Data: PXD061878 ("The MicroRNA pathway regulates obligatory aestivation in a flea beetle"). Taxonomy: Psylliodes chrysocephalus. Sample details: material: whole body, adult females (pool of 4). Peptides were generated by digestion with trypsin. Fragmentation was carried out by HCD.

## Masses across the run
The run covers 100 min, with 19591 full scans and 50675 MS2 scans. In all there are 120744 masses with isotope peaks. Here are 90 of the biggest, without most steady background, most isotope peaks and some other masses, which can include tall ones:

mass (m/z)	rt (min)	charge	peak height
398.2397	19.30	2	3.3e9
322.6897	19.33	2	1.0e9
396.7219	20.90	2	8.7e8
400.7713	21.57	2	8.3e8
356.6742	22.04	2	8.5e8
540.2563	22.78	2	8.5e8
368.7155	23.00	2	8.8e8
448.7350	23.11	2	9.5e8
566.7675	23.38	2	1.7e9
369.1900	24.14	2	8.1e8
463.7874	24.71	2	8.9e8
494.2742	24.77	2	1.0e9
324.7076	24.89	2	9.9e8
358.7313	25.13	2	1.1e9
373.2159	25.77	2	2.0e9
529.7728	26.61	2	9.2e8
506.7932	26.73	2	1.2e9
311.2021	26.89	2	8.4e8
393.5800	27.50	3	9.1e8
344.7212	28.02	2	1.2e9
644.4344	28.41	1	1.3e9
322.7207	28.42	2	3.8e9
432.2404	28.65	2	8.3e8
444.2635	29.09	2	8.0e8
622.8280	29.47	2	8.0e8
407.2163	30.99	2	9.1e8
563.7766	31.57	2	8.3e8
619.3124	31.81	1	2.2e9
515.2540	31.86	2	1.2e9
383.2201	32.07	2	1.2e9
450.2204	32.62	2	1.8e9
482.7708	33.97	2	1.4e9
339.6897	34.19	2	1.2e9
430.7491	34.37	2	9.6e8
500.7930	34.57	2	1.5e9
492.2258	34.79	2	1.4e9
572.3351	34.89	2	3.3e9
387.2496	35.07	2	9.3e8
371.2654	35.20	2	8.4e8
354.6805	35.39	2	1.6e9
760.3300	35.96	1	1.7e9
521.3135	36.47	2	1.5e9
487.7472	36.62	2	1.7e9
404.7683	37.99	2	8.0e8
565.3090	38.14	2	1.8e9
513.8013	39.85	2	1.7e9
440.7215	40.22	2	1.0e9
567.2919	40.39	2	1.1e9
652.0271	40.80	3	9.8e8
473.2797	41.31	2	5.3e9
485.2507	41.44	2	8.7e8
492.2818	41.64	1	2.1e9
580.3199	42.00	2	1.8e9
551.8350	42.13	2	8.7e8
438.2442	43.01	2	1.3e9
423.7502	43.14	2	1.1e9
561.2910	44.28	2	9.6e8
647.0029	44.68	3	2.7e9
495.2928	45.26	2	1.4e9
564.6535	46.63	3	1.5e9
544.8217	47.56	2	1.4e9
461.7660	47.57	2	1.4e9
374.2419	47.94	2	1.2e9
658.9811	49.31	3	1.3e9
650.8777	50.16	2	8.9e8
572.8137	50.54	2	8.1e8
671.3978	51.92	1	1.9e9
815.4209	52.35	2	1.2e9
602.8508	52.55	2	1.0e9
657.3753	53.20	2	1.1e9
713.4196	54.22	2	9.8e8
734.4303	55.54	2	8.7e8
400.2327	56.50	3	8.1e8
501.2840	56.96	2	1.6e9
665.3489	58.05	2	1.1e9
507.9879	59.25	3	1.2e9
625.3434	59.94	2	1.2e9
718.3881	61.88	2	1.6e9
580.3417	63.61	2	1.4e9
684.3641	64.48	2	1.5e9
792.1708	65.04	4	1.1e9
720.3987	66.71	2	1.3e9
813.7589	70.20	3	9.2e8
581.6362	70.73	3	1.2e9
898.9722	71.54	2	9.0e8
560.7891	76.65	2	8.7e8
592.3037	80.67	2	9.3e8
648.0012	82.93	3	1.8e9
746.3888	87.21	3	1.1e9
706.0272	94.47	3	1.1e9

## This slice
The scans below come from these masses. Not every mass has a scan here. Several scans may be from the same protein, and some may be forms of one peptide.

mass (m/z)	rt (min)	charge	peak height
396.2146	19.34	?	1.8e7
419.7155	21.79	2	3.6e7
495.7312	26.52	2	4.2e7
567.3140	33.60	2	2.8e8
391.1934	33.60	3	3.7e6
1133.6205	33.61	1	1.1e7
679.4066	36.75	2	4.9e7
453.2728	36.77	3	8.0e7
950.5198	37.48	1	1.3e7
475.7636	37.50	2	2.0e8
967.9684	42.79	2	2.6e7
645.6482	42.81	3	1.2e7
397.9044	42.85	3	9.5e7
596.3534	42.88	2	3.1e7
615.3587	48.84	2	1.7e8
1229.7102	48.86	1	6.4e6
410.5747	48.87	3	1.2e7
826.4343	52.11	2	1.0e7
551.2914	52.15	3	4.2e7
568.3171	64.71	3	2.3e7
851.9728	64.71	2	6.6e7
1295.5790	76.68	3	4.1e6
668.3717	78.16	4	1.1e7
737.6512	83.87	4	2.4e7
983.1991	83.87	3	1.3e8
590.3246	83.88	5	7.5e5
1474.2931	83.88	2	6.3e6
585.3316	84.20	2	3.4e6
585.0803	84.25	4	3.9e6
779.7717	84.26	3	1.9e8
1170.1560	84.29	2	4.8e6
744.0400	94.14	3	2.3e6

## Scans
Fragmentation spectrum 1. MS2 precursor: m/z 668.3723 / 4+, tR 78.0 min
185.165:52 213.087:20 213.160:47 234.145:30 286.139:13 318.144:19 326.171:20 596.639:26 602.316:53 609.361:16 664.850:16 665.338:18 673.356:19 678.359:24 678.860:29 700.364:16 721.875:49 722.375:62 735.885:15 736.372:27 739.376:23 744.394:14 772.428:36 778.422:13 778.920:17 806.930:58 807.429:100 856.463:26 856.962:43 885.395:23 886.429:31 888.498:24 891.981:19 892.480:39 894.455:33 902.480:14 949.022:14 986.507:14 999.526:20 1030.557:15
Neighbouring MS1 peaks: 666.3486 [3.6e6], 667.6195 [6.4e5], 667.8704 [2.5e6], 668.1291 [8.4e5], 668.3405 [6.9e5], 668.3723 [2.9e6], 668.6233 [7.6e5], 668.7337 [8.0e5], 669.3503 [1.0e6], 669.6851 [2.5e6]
Best match: IVAPDLYIAVGISGAIQHLAGMKDSK with an M+3 precursor [99%]
Protein: Electron transfer flavoprotein subunit alpha (PSYICH_LOCUS4205, A0A9P0CMN7)
Explained peaks: 185.17 [a2] | 213.16 [b2] | 234.15 [y2] | 326.17 [int PDL] | 602.32 [int PDLYI] | 609.36 [b6] | 673.36 [int PDLYIA] | 678.36 [y13^2+] | 678.86 [y13^2+ iso1] | 721.88 [y14^2+] | 722.38 [y14^2+ iso1] | 736.37 [y7] | 772.43 [b7] | 778.42 [y15^2+] | 778.92 [y15^2+ iso1] | 806.93 [y16^2+] | 807.43 [y16^2+ iso1] | 856.46 [y17^2+] | 856.96 [y17^2+ iso1] | 891.98 [y18^2+] | 892.48 [y18^2+ iso1] | 986.51 [y9]

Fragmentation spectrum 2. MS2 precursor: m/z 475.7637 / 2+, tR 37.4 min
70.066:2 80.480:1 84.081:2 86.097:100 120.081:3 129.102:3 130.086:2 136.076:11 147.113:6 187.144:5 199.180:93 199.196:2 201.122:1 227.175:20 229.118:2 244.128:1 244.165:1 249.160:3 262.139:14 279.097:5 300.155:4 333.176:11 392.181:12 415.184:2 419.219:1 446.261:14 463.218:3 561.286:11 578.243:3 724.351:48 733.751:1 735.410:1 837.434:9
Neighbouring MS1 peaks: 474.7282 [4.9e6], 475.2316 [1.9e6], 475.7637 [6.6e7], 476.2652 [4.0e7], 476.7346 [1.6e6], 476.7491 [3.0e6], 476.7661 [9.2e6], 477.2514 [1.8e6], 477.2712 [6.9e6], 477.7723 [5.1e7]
Best match: LLYDLADK [99%]
Protein: Electron transfer flavoprotein subunit alpha (PSYICH_LOCUS4205, A0A9P0CMN7)
Explained peaks: 84.08 [imm K-17] | 86.10 [imm L/I] | 129.10 [y1-18] | 130.09 [y1-17] | 136.08 [imm Y] | 147.11 [y1] | 199.18 [a2] | 201.12 [int DL-28] | 227.18 [b2] | 229.12 [int DL] | 244.13 [y2-18] | 262.14 [y2] | 279.10 [int YD] | 300.16 [int DLA] | 333.18 [y3] | 392.18 [int LYD] | 415.18 [int DLAD] | 419.22 [y7^2+] | 446.26 [y4] | 463.22 [int YDLA] | 561.29 [y5] | 724.35 [y6] | 837.43 [y7]

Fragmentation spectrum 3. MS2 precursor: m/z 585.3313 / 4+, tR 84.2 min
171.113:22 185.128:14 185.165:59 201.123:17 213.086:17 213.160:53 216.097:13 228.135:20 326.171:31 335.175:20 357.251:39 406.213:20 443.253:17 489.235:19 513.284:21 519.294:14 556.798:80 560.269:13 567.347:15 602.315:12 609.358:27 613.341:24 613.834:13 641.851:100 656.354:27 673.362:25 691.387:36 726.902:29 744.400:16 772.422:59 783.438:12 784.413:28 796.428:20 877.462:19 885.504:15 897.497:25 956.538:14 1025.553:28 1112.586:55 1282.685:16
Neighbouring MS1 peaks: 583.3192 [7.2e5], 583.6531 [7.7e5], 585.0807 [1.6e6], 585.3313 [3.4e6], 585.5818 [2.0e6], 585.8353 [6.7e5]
Best match: IVAPDLYIAVGISGAIQHLAGMK with an M+1 precursor [99%]
Protein: Electron transfer flavoprotein subunit alpha (PSYICH_LOCUS4205, A0A9P0CMN7)
Explained peaks: 171.11 [int VA] | 185.13 [int IA] | 185.17 [a2] | 201.12 [int IS] | 213.09 [int PD] | 213.16 [b2] | 216.10 [int SGA] | 228.14 [int AVG] | 326.17 [int PDL] | 335.18 [y3] | 406.21 [y4] | 489.24 [int PDLY] | 513.28 [y10^2+] | 519.29 [y5] | 556.80 [y11^2+] | 602.32 [int PDLYI] | 609.36 [b6] | 613.34 [y12^2+] | 641.85 [y13^2+] | 656.35 [y6] | 691.39 [y14^2+] | 726.90 [y15^2+] | 772.42 [b7] | 783.44 [y16^2+] | 784.41 [y7] | 885.50 [b8] | 897.50 [y8] | 956.54 [b9] | 1025.55 [y10] | 1112.59 [y11] | 1282.69 [y13]

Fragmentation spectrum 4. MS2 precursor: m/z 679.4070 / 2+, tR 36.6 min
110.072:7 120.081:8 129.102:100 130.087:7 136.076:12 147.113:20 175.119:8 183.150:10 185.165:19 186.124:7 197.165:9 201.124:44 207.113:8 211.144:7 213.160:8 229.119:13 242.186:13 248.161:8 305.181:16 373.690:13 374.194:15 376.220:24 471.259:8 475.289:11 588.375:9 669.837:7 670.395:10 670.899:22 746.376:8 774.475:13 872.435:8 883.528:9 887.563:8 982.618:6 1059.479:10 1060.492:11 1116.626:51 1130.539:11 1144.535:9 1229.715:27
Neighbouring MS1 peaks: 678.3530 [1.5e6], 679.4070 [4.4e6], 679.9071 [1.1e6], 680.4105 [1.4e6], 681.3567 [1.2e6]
Best match: KLGGDISVLVAGTK [99%]
Protein: Electron transfer flavoprotein subunit alpha (PSYICH_LOCUS4205, A0A9P0CMN7)
Explained peaks: 129.10 [y1-18] | 130.09 [y1-17] | 147.11 [y1] | 185.17 [int VL-28] | 201.12 [int IS] | 213.16 [int VL] | 229.12 [int DI] | 242.19 [b2] | 248.16 [y2] | 305.18 [y3] | 376.22 [y4] | 471.26 [b5] | 475.29 [y5] | 588.38 [y6] | 670.40 [prec-18^2+] | 670.90 [prec-17^2+] | 774.48 [y8] | 883.53 [b9] | 887.56 [y9] | 1116.63 [y12] | 1229.72 [y13]

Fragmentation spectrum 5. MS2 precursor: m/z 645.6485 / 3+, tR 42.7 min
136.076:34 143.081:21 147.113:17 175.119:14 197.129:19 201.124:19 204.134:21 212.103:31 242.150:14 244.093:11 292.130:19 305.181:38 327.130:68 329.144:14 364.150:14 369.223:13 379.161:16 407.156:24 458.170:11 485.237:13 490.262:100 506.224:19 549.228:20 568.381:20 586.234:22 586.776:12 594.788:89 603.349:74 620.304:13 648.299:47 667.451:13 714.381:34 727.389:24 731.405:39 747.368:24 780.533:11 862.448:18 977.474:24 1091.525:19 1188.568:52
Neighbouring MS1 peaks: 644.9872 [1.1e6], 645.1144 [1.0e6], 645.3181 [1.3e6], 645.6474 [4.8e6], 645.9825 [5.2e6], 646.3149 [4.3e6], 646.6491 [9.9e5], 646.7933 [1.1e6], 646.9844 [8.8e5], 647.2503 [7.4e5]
Best match: AAVDAGYVPNDMQIGQTGK [99%]
Protein: Electron transfer flavoprotein subunit alpha (PSYICH_LOCUS4205, A0A9P0CMN7)
Explained peaks: 136.08 [imm Y] | 143.08 [b2] | 147.11 [y1] | 197.13 [int VP] | 204.13 [y2] | 212.10 [int PN] | 242.15 [b3] | 244.09 [int DAG] | 292.13 [int AGY] | 305.18 [y3] | 327.13 [int PND] | 407.16 [int DAGY] | 458.17 [int PNDM] | 485.24 [b6] | 490.26 [y5] | 586.23 [int PNDMQ] | 594.79 [y11^2+] | 603.35 [y6] | 620.30 [a7] | 648.30 [b7] | 714.38 [y7-17] | 731.41 [y7] | 747.37 [b8] | 862.45 [y8] | 977.47 [y9] | 1091.53 [y10] | 1188.57 [y11]

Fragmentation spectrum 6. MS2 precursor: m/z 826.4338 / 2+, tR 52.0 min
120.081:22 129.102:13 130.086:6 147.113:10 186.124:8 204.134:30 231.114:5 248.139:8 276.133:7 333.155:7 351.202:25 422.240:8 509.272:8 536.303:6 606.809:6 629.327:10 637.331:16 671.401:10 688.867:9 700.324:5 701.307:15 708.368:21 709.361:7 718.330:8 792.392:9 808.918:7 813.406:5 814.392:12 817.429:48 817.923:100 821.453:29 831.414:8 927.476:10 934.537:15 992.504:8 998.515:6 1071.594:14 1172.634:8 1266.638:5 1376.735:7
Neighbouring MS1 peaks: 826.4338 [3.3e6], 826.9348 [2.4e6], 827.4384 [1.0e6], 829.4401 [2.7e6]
Best match: QFGFTHIIAGASAFGK [99%]
Protein: Electron transfer flavoprotein subunit alpha (PSYICH_LOCUS4205, A0A9P0CMN7)
Explained peaks: 120.08 [imm F] | 129.10 [y1-18] | 130.09 [y1-17] | 147.11 [y1] | 186.12 [y2-18] | 204.13 [y2] | 248.14 [a2] | 276.13 [b2] | 333.16 [b3] | 351.20 [y3] | 422.24 [y4] | 509.27 [y5] | 536.30 [y11^2+] | 606.81 [b12-18^2+] | 637.33 [y7] | 688.87 [y14^2+] | 700.32 [b6-18] | 701.31 [b6-17] | 708.37 [y8] | 718.33 [b6] | 813.41 [b7-18] | 814.39 [b7-17] | 817.43 [prec-18^2+] | 817.92 [prec-17^2+] | 821.45 [y9] | 831.41 [b7] | 927.48 [b8-17] | 934.54 [y10] | 998.52 [b9-17] | 1071.59 [y11] | 1172.63 [y12] | 1376.74 [y14]

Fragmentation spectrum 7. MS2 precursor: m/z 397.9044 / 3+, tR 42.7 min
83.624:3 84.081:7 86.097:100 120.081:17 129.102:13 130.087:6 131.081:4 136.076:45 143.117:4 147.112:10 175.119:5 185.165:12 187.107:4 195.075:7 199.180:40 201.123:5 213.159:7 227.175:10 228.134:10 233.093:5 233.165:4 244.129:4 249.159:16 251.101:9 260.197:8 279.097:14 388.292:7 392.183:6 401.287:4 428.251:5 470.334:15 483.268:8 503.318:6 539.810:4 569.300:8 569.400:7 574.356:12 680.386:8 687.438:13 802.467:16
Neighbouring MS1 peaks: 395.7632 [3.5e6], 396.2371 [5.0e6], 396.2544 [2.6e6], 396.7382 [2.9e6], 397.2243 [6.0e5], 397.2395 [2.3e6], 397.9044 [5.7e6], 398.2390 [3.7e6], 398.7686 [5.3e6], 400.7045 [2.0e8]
Against scan 2, the neutral mass is about 241.18 Da heavier. Shared peaks include that scan's b2 and y1. Moved by the same mass, divided by the ion's charge: scan 2's y2 to 503.32 (y4 here), y3 to 574.36 (y5 here), y4 to 687.44 (y6 here), y5 to 802.47 (y7 here), y7^2+ to 539.81 (y9^2+ here).
Best match: LLYDLADKLK [99%]
Protein: Electron transfer flavoprotein subunit alpha (PSYICH_LOCUS4205, A0A9P0CMN7)
Explained peaks: 84.08 [imm K-17] | 86.10 [imm L/I] | 129.10 [y1-18] | 130.09 [y1-17] | 136.08 [imm Y] | 147.11 [y1] | 199.18 [a2] | 227.18 [b2] | 244.13 [int DK] | 251.10 [int YD-28] | 260.20 [y2] | 279.10 [int YD] | 388.29 [y3] | 392.18 [int LYD] | 428.25 [int LADK] | 483.27 [y8^2+] | 503.32 [y4] | 539.81 [y9^2+] | 574.36 [y5] | 687.44 [y6] | 802.47 [y7]

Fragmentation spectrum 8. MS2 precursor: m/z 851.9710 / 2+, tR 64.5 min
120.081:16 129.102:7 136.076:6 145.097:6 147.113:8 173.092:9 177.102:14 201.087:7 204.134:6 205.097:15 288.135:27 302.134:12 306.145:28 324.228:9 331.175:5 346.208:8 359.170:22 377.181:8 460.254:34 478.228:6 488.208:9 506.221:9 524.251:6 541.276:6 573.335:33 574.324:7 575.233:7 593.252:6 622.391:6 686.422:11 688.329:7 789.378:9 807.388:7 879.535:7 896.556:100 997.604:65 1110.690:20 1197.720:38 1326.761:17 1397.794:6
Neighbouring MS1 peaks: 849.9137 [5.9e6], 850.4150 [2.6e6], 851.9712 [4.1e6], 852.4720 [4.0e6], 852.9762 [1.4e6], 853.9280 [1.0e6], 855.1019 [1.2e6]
Best match: GFTAESLTPLIINAQK [99%]
Protein: Electron transfer flavoprotein subunit alpha (PSYICH_LOCUS4205, A0A9P0CMN7)
Explained peaks: 120.08 [imm F] | 129.10 [y1-18] | 145.10 [int TA-28] | 147.11 [y1] | 173.09 [int TA] | 177.10 [a2] | 201.09 [int AE] | 205.10 [b2] | 288.14 [b3-18] | 302.13 [int TAE] | 306.15 [b3] | 324.23 [int PLI] | 346.21 [y3] | 359.17 [b4-18] | 377.18 [b4] | 460.25 [y4] | 478.23 [a5] | 506.22 [b5] | 573.34 [y5] | 593.25 [b6] | 622.39 [int PLIINA] | 686.42 [y6] | 688.33 [b7-18] | 789.38 [b8-18] | 807.39 [b8] | 879.54 [y8-17] | 896.56 [y8] | 997.60 [y9] | 1110.69 [y10] | 1197.72 [y11] | 1326.76 [y12] | 1397.79 [y13]

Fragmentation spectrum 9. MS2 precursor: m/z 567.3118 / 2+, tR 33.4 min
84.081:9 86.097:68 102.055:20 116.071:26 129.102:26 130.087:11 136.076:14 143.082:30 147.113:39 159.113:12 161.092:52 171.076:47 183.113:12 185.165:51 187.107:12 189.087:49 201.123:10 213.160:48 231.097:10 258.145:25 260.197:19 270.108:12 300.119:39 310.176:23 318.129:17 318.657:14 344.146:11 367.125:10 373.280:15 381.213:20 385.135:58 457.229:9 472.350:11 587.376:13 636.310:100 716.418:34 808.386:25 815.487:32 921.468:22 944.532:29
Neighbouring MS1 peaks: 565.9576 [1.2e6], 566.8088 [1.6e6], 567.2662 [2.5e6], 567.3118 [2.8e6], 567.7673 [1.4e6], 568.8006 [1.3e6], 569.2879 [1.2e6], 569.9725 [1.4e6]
Best match: VLIAENEAFK [90%]
Protein: Electron transfer flavoprotein subunit alpha (PSYICH_LOCUS4205, A0A9P0CMN7)
Explained peaks: 84.08 [imm K-17] | 86.10 [imm L/I] | 102.06 [imm E] | 129.10 [y1-18] | 130.09 [y1-17] | 147.11 [y1] | 185.17 [a2] | 213.16 [b2] | 808.39 [y7] | 921.47 [y8]

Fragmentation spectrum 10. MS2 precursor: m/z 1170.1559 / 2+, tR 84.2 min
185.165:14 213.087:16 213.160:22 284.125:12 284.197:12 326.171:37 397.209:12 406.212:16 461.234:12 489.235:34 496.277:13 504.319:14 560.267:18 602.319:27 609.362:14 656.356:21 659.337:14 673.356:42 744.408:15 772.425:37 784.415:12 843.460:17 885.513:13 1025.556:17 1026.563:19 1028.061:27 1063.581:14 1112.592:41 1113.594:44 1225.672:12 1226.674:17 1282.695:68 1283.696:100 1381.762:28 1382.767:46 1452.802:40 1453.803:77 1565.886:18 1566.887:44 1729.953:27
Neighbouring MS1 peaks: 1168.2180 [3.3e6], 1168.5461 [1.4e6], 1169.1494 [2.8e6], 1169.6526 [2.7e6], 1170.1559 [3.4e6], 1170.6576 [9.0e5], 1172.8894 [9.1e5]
Best match: IVAPDLYIAVGISGAIQHLAGMK with an M+2 precursor [99%]
Protein: Electron transfer flavoprotein subunit alpha (PSYICH_LOCUS4205, A0A9P0CMN7)
Explained peaks: 185.17 [a2] | 213.16 [b2] | 284.13 [int APD] | 284.20 [b3] | 326.17 [int PDL] | 397.21 [int APDL] | 406.21 [y4] | 489.24 [int PDLY] | 496.28 [b5] | 602.32 [int PDLYI] | 609.36 [b6] | 656.36 [y6] | 673.36 [int PDLYIA] | 772.43 [b7] | 784.42 [y7] | 885.51 [b8] | 1025.56 [y10] | 1026.56 [y10 iso1] | 1112.59 [y11] | 1113.59 [y11 iso1] | 1225.67 [y12] | 1226.67 [y12 iso1] | 1282.70 [y13] | 1283.70 [y13 iso1] | 1381.76 [y14] | 1382.77 [y14 iso1] | 1452.80 [y15] | 1453.80 [y15 iso1] | 1565.89 [y16] | 1566.89 [y16 iso1]

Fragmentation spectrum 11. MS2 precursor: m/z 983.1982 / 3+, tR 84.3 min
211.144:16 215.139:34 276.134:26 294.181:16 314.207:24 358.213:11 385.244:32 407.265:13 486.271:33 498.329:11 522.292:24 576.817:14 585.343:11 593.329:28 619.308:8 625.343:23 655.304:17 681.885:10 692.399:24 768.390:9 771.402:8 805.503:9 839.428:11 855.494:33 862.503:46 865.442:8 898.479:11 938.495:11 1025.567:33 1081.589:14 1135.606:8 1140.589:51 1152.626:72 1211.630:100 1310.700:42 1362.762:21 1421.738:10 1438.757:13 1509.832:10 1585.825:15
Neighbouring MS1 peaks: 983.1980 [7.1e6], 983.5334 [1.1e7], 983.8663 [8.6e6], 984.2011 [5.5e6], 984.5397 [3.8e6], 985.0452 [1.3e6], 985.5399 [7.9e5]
Best match: TIVAINKDPEAPIFQVADYGLVADLFK [99%]
Protein: Electron transfer flavoprotein subunit alpha (PSYICH_LOCUS4205, A0A9P0CMN7)
Explained peaks: 211.14 [int PI] | 215.14 [b2] | 276.13 [int FQ] | 294.18 [y2] | 314.21 [b3] | 358.21 [int PIF] | 385.24 [b4] | 407.27 [y3] | 486.27 [int PIFQ] | 498.33 [b5] | 522.29 [y4] | 576.82 [b11^2+] | 585.34 [int PIFQV] | 593.33 [y5] | 625.34 [b12^2+] | 681.89 [b13^2+] | 692.40 [y6] | 855.49 [b8] | 862.50 [y8] | 898.48 [y16^2+] | 1025.57 [y9] | 1081.59 [b10] | 1135.61 [b11-17] | 1140.59 [y10] | 1152.63 [b11] | 1211.63 [y11] | 1310.70 [y12] | 1362.76 [b13] | 1421.74 [y13-17] | 1438.76 [y13] | 1509.83 [b14] | 1585.83 [y14]

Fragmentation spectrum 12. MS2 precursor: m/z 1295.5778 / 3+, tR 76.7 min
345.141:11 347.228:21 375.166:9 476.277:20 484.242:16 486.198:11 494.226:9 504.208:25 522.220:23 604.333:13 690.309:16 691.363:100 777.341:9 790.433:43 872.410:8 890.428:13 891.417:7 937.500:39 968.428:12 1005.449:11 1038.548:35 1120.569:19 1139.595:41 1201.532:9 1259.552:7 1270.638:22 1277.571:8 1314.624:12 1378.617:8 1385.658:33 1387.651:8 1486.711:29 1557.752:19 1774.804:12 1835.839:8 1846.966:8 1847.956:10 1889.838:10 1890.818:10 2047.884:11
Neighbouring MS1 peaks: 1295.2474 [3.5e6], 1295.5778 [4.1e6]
Best match: GTSFEPASLDGGSATTENISADGC(+57.02)ATDMTTFVSQELSK with an M+2 precursor [95%]
Protein: Electron transfer flavoprotein subunit alpha (PSYICH_LOCUS4205, A0A9P0CMN7)
Explained peaks: 345.14 [int TEN] | 347.23 [y3] | 375.17 [b4-18] | 476.28 [y4] | 484.24 [int PASLD] | 494.23 [a5] | 504.21 [b5-18] | 522.22 [b5] | 604.33 [y5] | 690.31 [b7] | 691.36 [y6] | 777.34 [b8] | 790.43 [y7] | 872.41 [b9-18] | 890.43 [b9] | 937.50 [y8] | 1005.45 [b10] | 1038.55 [y9] | 1139.60 [y10] | 1259.55 [b14-18] | 1270.64 [y11] | 1277.57 [b14] | 1378.62 [b15] | 1385.66 [y12] | 1486.71 [y13] | 1557.75 [y14] | 1774.80 [y16] | 1835.84 [b19] | 1889.84 [y17] | 2047.88 [y19]

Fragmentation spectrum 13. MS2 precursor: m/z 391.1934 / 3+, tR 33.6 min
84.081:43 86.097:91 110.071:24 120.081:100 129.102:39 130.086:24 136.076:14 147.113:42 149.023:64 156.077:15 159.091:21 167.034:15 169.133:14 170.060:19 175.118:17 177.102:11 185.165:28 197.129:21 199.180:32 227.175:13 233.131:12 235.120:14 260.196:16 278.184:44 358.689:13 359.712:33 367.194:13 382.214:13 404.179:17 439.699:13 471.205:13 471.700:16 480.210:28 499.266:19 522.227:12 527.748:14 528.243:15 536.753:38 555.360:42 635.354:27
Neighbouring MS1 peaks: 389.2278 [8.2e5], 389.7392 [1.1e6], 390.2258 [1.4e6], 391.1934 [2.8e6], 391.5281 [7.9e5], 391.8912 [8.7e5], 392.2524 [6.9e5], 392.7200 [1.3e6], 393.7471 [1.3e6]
Best match: VLIAENEAFK plus a calcium ion in place of two protons (+37.947 Da), site not determined [40%]; alternatively something unlisted [60%]
Protein: Electron transfer flavoprotein subunit alpha (PSYICH_LOCUS4205, A0A9P0CMN7), if the peptide is right
Explained peaks: 84.08 [imm K-17] | 86.10 [imm L/I] | 120.08 [imm F] | 129.10 [y1-18] | 130.09 [y1-17] | 147.11 [y1] | 185.17 [a2] | 471.21 [y8-18^2+] | 471.70 [y8-17^2+] | 480.21 [y8^2+] | 527.75 [y9-18^2+] | 528.24 [y9-17^2+] | 536.75 [y9^2+]

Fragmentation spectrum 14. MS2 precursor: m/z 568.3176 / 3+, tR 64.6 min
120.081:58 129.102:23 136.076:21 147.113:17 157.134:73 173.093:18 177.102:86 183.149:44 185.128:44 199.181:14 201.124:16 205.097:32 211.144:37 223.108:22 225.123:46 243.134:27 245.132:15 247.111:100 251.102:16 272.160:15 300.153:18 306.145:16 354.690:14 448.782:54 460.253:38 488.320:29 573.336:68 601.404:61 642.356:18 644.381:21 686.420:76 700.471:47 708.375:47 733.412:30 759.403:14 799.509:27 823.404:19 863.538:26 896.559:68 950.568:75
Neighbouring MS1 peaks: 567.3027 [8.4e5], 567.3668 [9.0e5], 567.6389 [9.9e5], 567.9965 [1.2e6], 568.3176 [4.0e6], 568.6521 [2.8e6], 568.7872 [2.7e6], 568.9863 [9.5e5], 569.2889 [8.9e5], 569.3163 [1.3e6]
The same neutral mass as scan 8, in a different charge state and at about the same time. The peaks in common include that scan's b2, b3, y1, y4, y5, y6 and y8.
Best match: GFTAESLTPLIINAQK [99%]
Protein: Electron transfer flavoprotein subunit alpha (PSYICH_LOCUS4205, A0A9P0CMN7)
Explained peaks: 120.08 [imm F] | 129.10 [y1-18] | 147.11 [y1] | 177.10 [a2] | 205.10 [b2] | 306.15 [b3] | 448.78 [y8^2+] | 460.25 [y4] | 573.34 [y5] | 686.42 [y6] | 799.51 [y7] | 896.56 [y8]

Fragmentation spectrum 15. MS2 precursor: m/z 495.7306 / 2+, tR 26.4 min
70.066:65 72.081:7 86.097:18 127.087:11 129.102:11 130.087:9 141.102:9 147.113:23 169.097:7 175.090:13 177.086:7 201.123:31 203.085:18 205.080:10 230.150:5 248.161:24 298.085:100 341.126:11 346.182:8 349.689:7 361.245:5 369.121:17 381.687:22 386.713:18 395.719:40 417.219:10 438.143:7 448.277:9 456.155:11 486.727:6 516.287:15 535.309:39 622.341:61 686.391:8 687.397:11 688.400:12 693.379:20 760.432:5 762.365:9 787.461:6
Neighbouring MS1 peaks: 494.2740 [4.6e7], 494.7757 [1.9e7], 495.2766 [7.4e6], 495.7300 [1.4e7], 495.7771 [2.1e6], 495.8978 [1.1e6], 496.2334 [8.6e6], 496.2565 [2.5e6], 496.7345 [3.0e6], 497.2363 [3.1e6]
Best match: C(+39.99)GPASSSLTK [75%]; alternatively something unlisted [25%]
Protein: Electron transfer flavoprotein subunit alpha (PSYICH_LOCUS4205, A0A9P0CMN7), if the peptide is right
Explained peaks: 70.07 [imm P] | 86.10 [imm L/I] | 129.10 [y1-18] | 130.09 [y1-17] | 141.10 [int PA-28] | 147.11 [y1] | 169.10 [int PA] | 201.12 [int SL] | 230.15 [y2-18] | 248.16 [y2] | 298.09 [b3] | 341.13 [a4] | 361.25 [y3] | 369.12 [b4] | 386.71 [y8-18^2+] | 395.72 [y8^2+] | 438.14 [b5-18] | 448.28 [y4] | 456.16 [b5] | 486.73 [prec-18^2+] | 535.31 [y5] | 622.34 [y6] | 693.38 [y7]

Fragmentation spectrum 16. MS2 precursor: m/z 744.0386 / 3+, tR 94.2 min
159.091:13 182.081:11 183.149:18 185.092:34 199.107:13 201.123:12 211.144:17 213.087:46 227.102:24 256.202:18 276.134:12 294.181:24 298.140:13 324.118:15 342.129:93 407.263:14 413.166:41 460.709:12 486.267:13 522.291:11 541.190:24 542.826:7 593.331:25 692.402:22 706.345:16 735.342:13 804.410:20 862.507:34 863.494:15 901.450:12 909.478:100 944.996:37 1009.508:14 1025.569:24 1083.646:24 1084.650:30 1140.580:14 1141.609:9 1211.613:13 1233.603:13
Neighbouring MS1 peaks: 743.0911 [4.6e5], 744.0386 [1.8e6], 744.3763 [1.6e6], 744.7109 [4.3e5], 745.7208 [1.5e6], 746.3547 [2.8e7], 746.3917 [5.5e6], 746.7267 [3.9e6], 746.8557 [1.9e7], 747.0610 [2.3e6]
Relative to scan 11, this peptide measures about 717.48 Da lighter. Recurring here: scan 11's y2, y3, y4, y5, y6, y8 and y9.
Best match: DPEAPIFQVADYGLVADLFK plus a sodium ion in place of a proton (+21.982 Da), site not determined [90%]
Protein: Electron transfer flavoprotein subunit alpha (PSYICH_LOCUS4205, A0A9P0CMN7)
Explained peaks: 183.15 [int PI-28] | 185.09 [a2] | 199.11 [int PE-28] | 211.14 [int PI] | 213.09 [b2] | 227.10 [int PE] | 276.13 [int FQ] | 294.18 [y2] | 298.14 [int PEA] | 324.12 [b3-18] | 342.13 [b3] | 407.26 [y3] | 413.17 [b4] | 522.29 [y4] | 593.33 [y5] | 692.40 [y6] | 804.41 [y14^2+] | 862.51 [y8] | 909.48 [y16^2+] | 945.00 [y17^2+] | 1009.51 [y18^2+] | 1025.57 [y9] | 1233.60 [y11]

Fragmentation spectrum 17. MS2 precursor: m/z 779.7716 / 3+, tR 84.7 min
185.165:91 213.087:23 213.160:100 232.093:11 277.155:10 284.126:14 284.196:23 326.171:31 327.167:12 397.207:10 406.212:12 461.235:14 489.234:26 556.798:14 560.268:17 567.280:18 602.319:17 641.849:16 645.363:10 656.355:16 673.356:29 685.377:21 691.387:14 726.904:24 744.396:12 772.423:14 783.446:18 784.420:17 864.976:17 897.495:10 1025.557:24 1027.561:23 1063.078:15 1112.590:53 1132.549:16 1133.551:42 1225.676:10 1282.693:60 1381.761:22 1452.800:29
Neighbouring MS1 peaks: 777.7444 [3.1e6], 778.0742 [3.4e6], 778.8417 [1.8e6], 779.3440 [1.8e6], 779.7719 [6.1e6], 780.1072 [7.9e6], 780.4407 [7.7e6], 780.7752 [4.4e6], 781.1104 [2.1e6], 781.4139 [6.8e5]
Best match: IVAPDLYIAVGISGAIQHLAGMK [99%]
Protein: Electron transfer flavoprotein subunit alpha (PSYICH_LOCUS4205, A0A9P0CMN7)
Explained peaks: 185.17 [a2] | 213.09 [int PD] | 213.16 [b2] | 277.16 [int LY] | 284.13 [int APD] | 284.20 [b3] | 326.17 [int PDL] | 397.21 [int APDL] | 406.21 [y4] | 489.23 [int PDLY] | 556.80 [y11^2+] | 602.32 [int PDLYI] | 641.85 [y13^2+] | 656.36 [y6] | 673.36 [int PDLYIA] | 685.38 [y20^3+] | 691.39 [y14^2+] | 726.90 [y15^2+] | 772.42 [b7] | 783.45 [y16^2+] | 784.42 [y7] | 864.98 [y17^2+] | 897.50 [y8] | 1025.56 [y10] | 1027.56 [y20^2+] | 1063.08 [y21^2+] | 1112.59 [y11] | 1225.68 [y12] | 1282.69 [y13] | 1381.76 [y14] | 1452.80 [y15]

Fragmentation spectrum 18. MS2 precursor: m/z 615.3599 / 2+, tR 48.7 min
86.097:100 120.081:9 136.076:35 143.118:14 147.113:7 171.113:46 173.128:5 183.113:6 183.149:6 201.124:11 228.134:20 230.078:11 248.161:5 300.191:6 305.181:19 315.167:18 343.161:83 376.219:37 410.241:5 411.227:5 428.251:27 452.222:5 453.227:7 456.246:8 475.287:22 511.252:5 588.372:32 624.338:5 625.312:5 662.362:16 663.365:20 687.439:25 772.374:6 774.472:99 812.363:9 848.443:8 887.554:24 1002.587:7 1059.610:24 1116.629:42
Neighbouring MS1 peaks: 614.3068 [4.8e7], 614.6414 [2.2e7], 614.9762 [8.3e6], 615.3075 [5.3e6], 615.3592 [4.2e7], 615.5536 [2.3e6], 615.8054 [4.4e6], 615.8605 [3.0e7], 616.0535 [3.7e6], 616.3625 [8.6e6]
Against scan 4, this peptide measures about 128.09 Da lighter. The peaks in common include that scan's y2, y3, y4, y5, y6, y8, y9 and y12. Moved by the same mass: that scan's b5 to 343.16 (b4 here).
Best match: LGGDISVLVAGTK [99%]
Protein: Electron transfer flavoprotein subunit alpha (PSYICH_LOCUS4205, A0A9P0CMN7)
Explained peaks: 86.10 [imm L/I] | 143.12 [a2] | 147.11 [y1] | 171.11 [b2] | 173.13 [int IS-28] | 183.11 [int IS-18] | 201.12 [int IS] | 228.13 [b3] | 230.08 [int GGD] | 248.16 [y2] | 300.19 [int ISV] | 305.18 [y3] | 315.17 [a4] | 343.16 [b4] | 376.22 [y4] | 428.25 [a5] | 456.25 [b5] | 475.29 [y5] | 588.37 [y6] | 624.34 [b7-18] | 687.44 [y7] | 774.47 [y8] | 887.55 [y9] | 1002.59 [y10] | 1059.61 [y11] | 1116.63 [y12]

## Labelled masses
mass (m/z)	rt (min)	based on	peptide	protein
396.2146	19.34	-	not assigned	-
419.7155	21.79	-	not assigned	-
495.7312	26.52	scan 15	C(+39.99)GPASSSLTK (uncertain)	Electron transfer flavoprotein subunit alpha (A0A9P0CMN7), if the peptide is right
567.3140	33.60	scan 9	VLIAENEAFK	Electron transfer flavoprotein subunit alpha (A0A9P0CMN7)
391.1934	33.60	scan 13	VLIAENEAFK with a calcium ion in place of two protons (+37.947 Da); the site is not settled (only a guess)	Electron transfer flavoprotein subunit alpha (A0A9P0CMN7), if the peptide is right
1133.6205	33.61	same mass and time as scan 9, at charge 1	VLIAENEAFK	Electron transfer flavoprotein subunit alpha (A0A9P0CMN7)
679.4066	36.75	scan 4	KLGGDISVLVAGTK	Electron transfer flavoprotein subunit alpha (A0A9P0CMN7)
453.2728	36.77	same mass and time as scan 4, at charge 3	KLGGDISVLVAGTK	Electron transfer flavoprotein subunit alpha (A0A9P0CMN7)
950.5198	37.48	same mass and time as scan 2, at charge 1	LLYDLADK	Electron transfer flavoprotein subunit alpha (A0A9P0CMN7)
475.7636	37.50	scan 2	LLYDLADK	Electron transfer flavoprotein subunit alpha (A0A9P0CMN7)
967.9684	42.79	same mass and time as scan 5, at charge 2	AAVDAGYVPNDMQIGQTGK	Electron transfer flavoprotein subunit alpha (A0A9P0CMN7)
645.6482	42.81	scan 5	AAVDAGYVPNDMQIGQTGK	Electron transfer flavoprotein subunit alpha (A0A9P0CMN7)
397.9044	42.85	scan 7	LLYDLADKLK	Electron transfer flavoprotein subunit alpha (A0A9P0CMN7)
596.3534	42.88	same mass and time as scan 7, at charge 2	LLYDLADKLK	Electron transfer flavoprotein subunit alpha (A0A9P0CMN7)
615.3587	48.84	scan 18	LGGDISVLVAGTK	Electron transfer flavoprotein subunit alpha (A0A9P0CMN7)
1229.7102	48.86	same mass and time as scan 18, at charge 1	LGGDISVLVAGTK	Electron transfer flavoprotein subunit alpha (A0A9P0CMN7)
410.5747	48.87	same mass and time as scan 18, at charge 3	LGGDISVLVAGTK	Electron transfer flavoprotein subunit alpha (A0A9P0CMN7)
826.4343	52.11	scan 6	QFGFTHIIAGASAFGK	Electron transfer flavoprotein subunit alpha (A0A9P0CMN7)
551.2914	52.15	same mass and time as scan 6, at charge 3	QFGFTHIIAGASAFGK	Electron transfer flavoprotein subunit alpha (A0A9P0CMN7)
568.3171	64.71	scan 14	GFTAESLTPLIINAQK	Electron transfer flavoprotein subunit alpha (A0A9P0CMN7)
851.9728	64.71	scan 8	GFTAESLTPLIINAQK	Electron transfer flavoprotein subunit alpha (A0A9P0CMN7)
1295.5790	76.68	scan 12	GTSFEPASLDGGSATTENISADGC(+57.02)ATDMTTFVSQELSK with an M+2 precursor	Electron transfer flavoprotein subunit alpha (A0A9P0CMN7)
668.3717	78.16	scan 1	IVAPDLYIAVGISGAIQHLAGMKDSK with an M+3 precursor	Electron transfer flavoprotein subunit alpha (A0A9P0CMN7)
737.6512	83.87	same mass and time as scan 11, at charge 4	TIVAINKDPEAPIFQVADYGLVADLFK	Electron transfer flavoprotein subunit alpha (A0A9P0CMN7)
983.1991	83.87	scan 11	TIVAINKDPEAPIFQVADYGLVADLFK	Electron transfer flavoprotein subunit alpha (A0A9P0CMN7)
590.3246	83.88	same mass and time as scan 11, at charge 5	TIVAINKDPEAPIFQVADYGLVADLFK	Electron transfer flavoprotein subunit alpha (A0A9P0CMN7)
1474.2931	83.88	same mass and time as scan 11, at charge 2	TIVAINKDPEAPIFQVADYGLVADLFK	Electron transfer flavoprotein subunit alpha (A0A9P0CMN7)
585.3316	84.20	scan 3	IVAPDLYIAVGISGAIQHLAGMK with an M+1 precursor	Electron transfer flavoprotein subunit alpha (A0A9P0CMN7)
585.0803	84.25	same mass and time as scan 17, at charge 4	IVAPDLYIAVGISGAIQHLAGMK	Electron transfer flavoprotein subunit alpha (A0A9P0CMN7)
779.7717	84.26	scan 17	IVAPDLYIAVGISGAIQHLAGMK	Electron transfer flavoprotein subunit alpha (A0A9P0CMN7)
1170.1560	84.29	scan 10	IVAPDLYIAVGISGAIQHLAGMK with an M+2 precursor	Electron transfer flavoprotein subunit alpha (A0A9P0CMN7)
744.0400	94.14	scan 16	DPEAPIFQVADYGLVADLFK and a sodium ion in place of a proton (+21.982 Da), position not fixed by the fragments	Electron transfer flavoprotein subunit alpha (A0A9P0CMN7)

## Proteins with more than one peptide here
- Scans 1, 2, 3, 4, 5, 6, 7, 8, 9, 10, 11, 12, 14, 16, 17 and 18: 13 peptides of Electron transfer flavoprotein subunit alpha (PSYICH_LOCUS4205, A0A9P0CMN7). These scans cover residues 43-56, 73-114, 167-204, 231-240 and 248-319 of its 328 residues. Scans 13 and 15 may belong here too.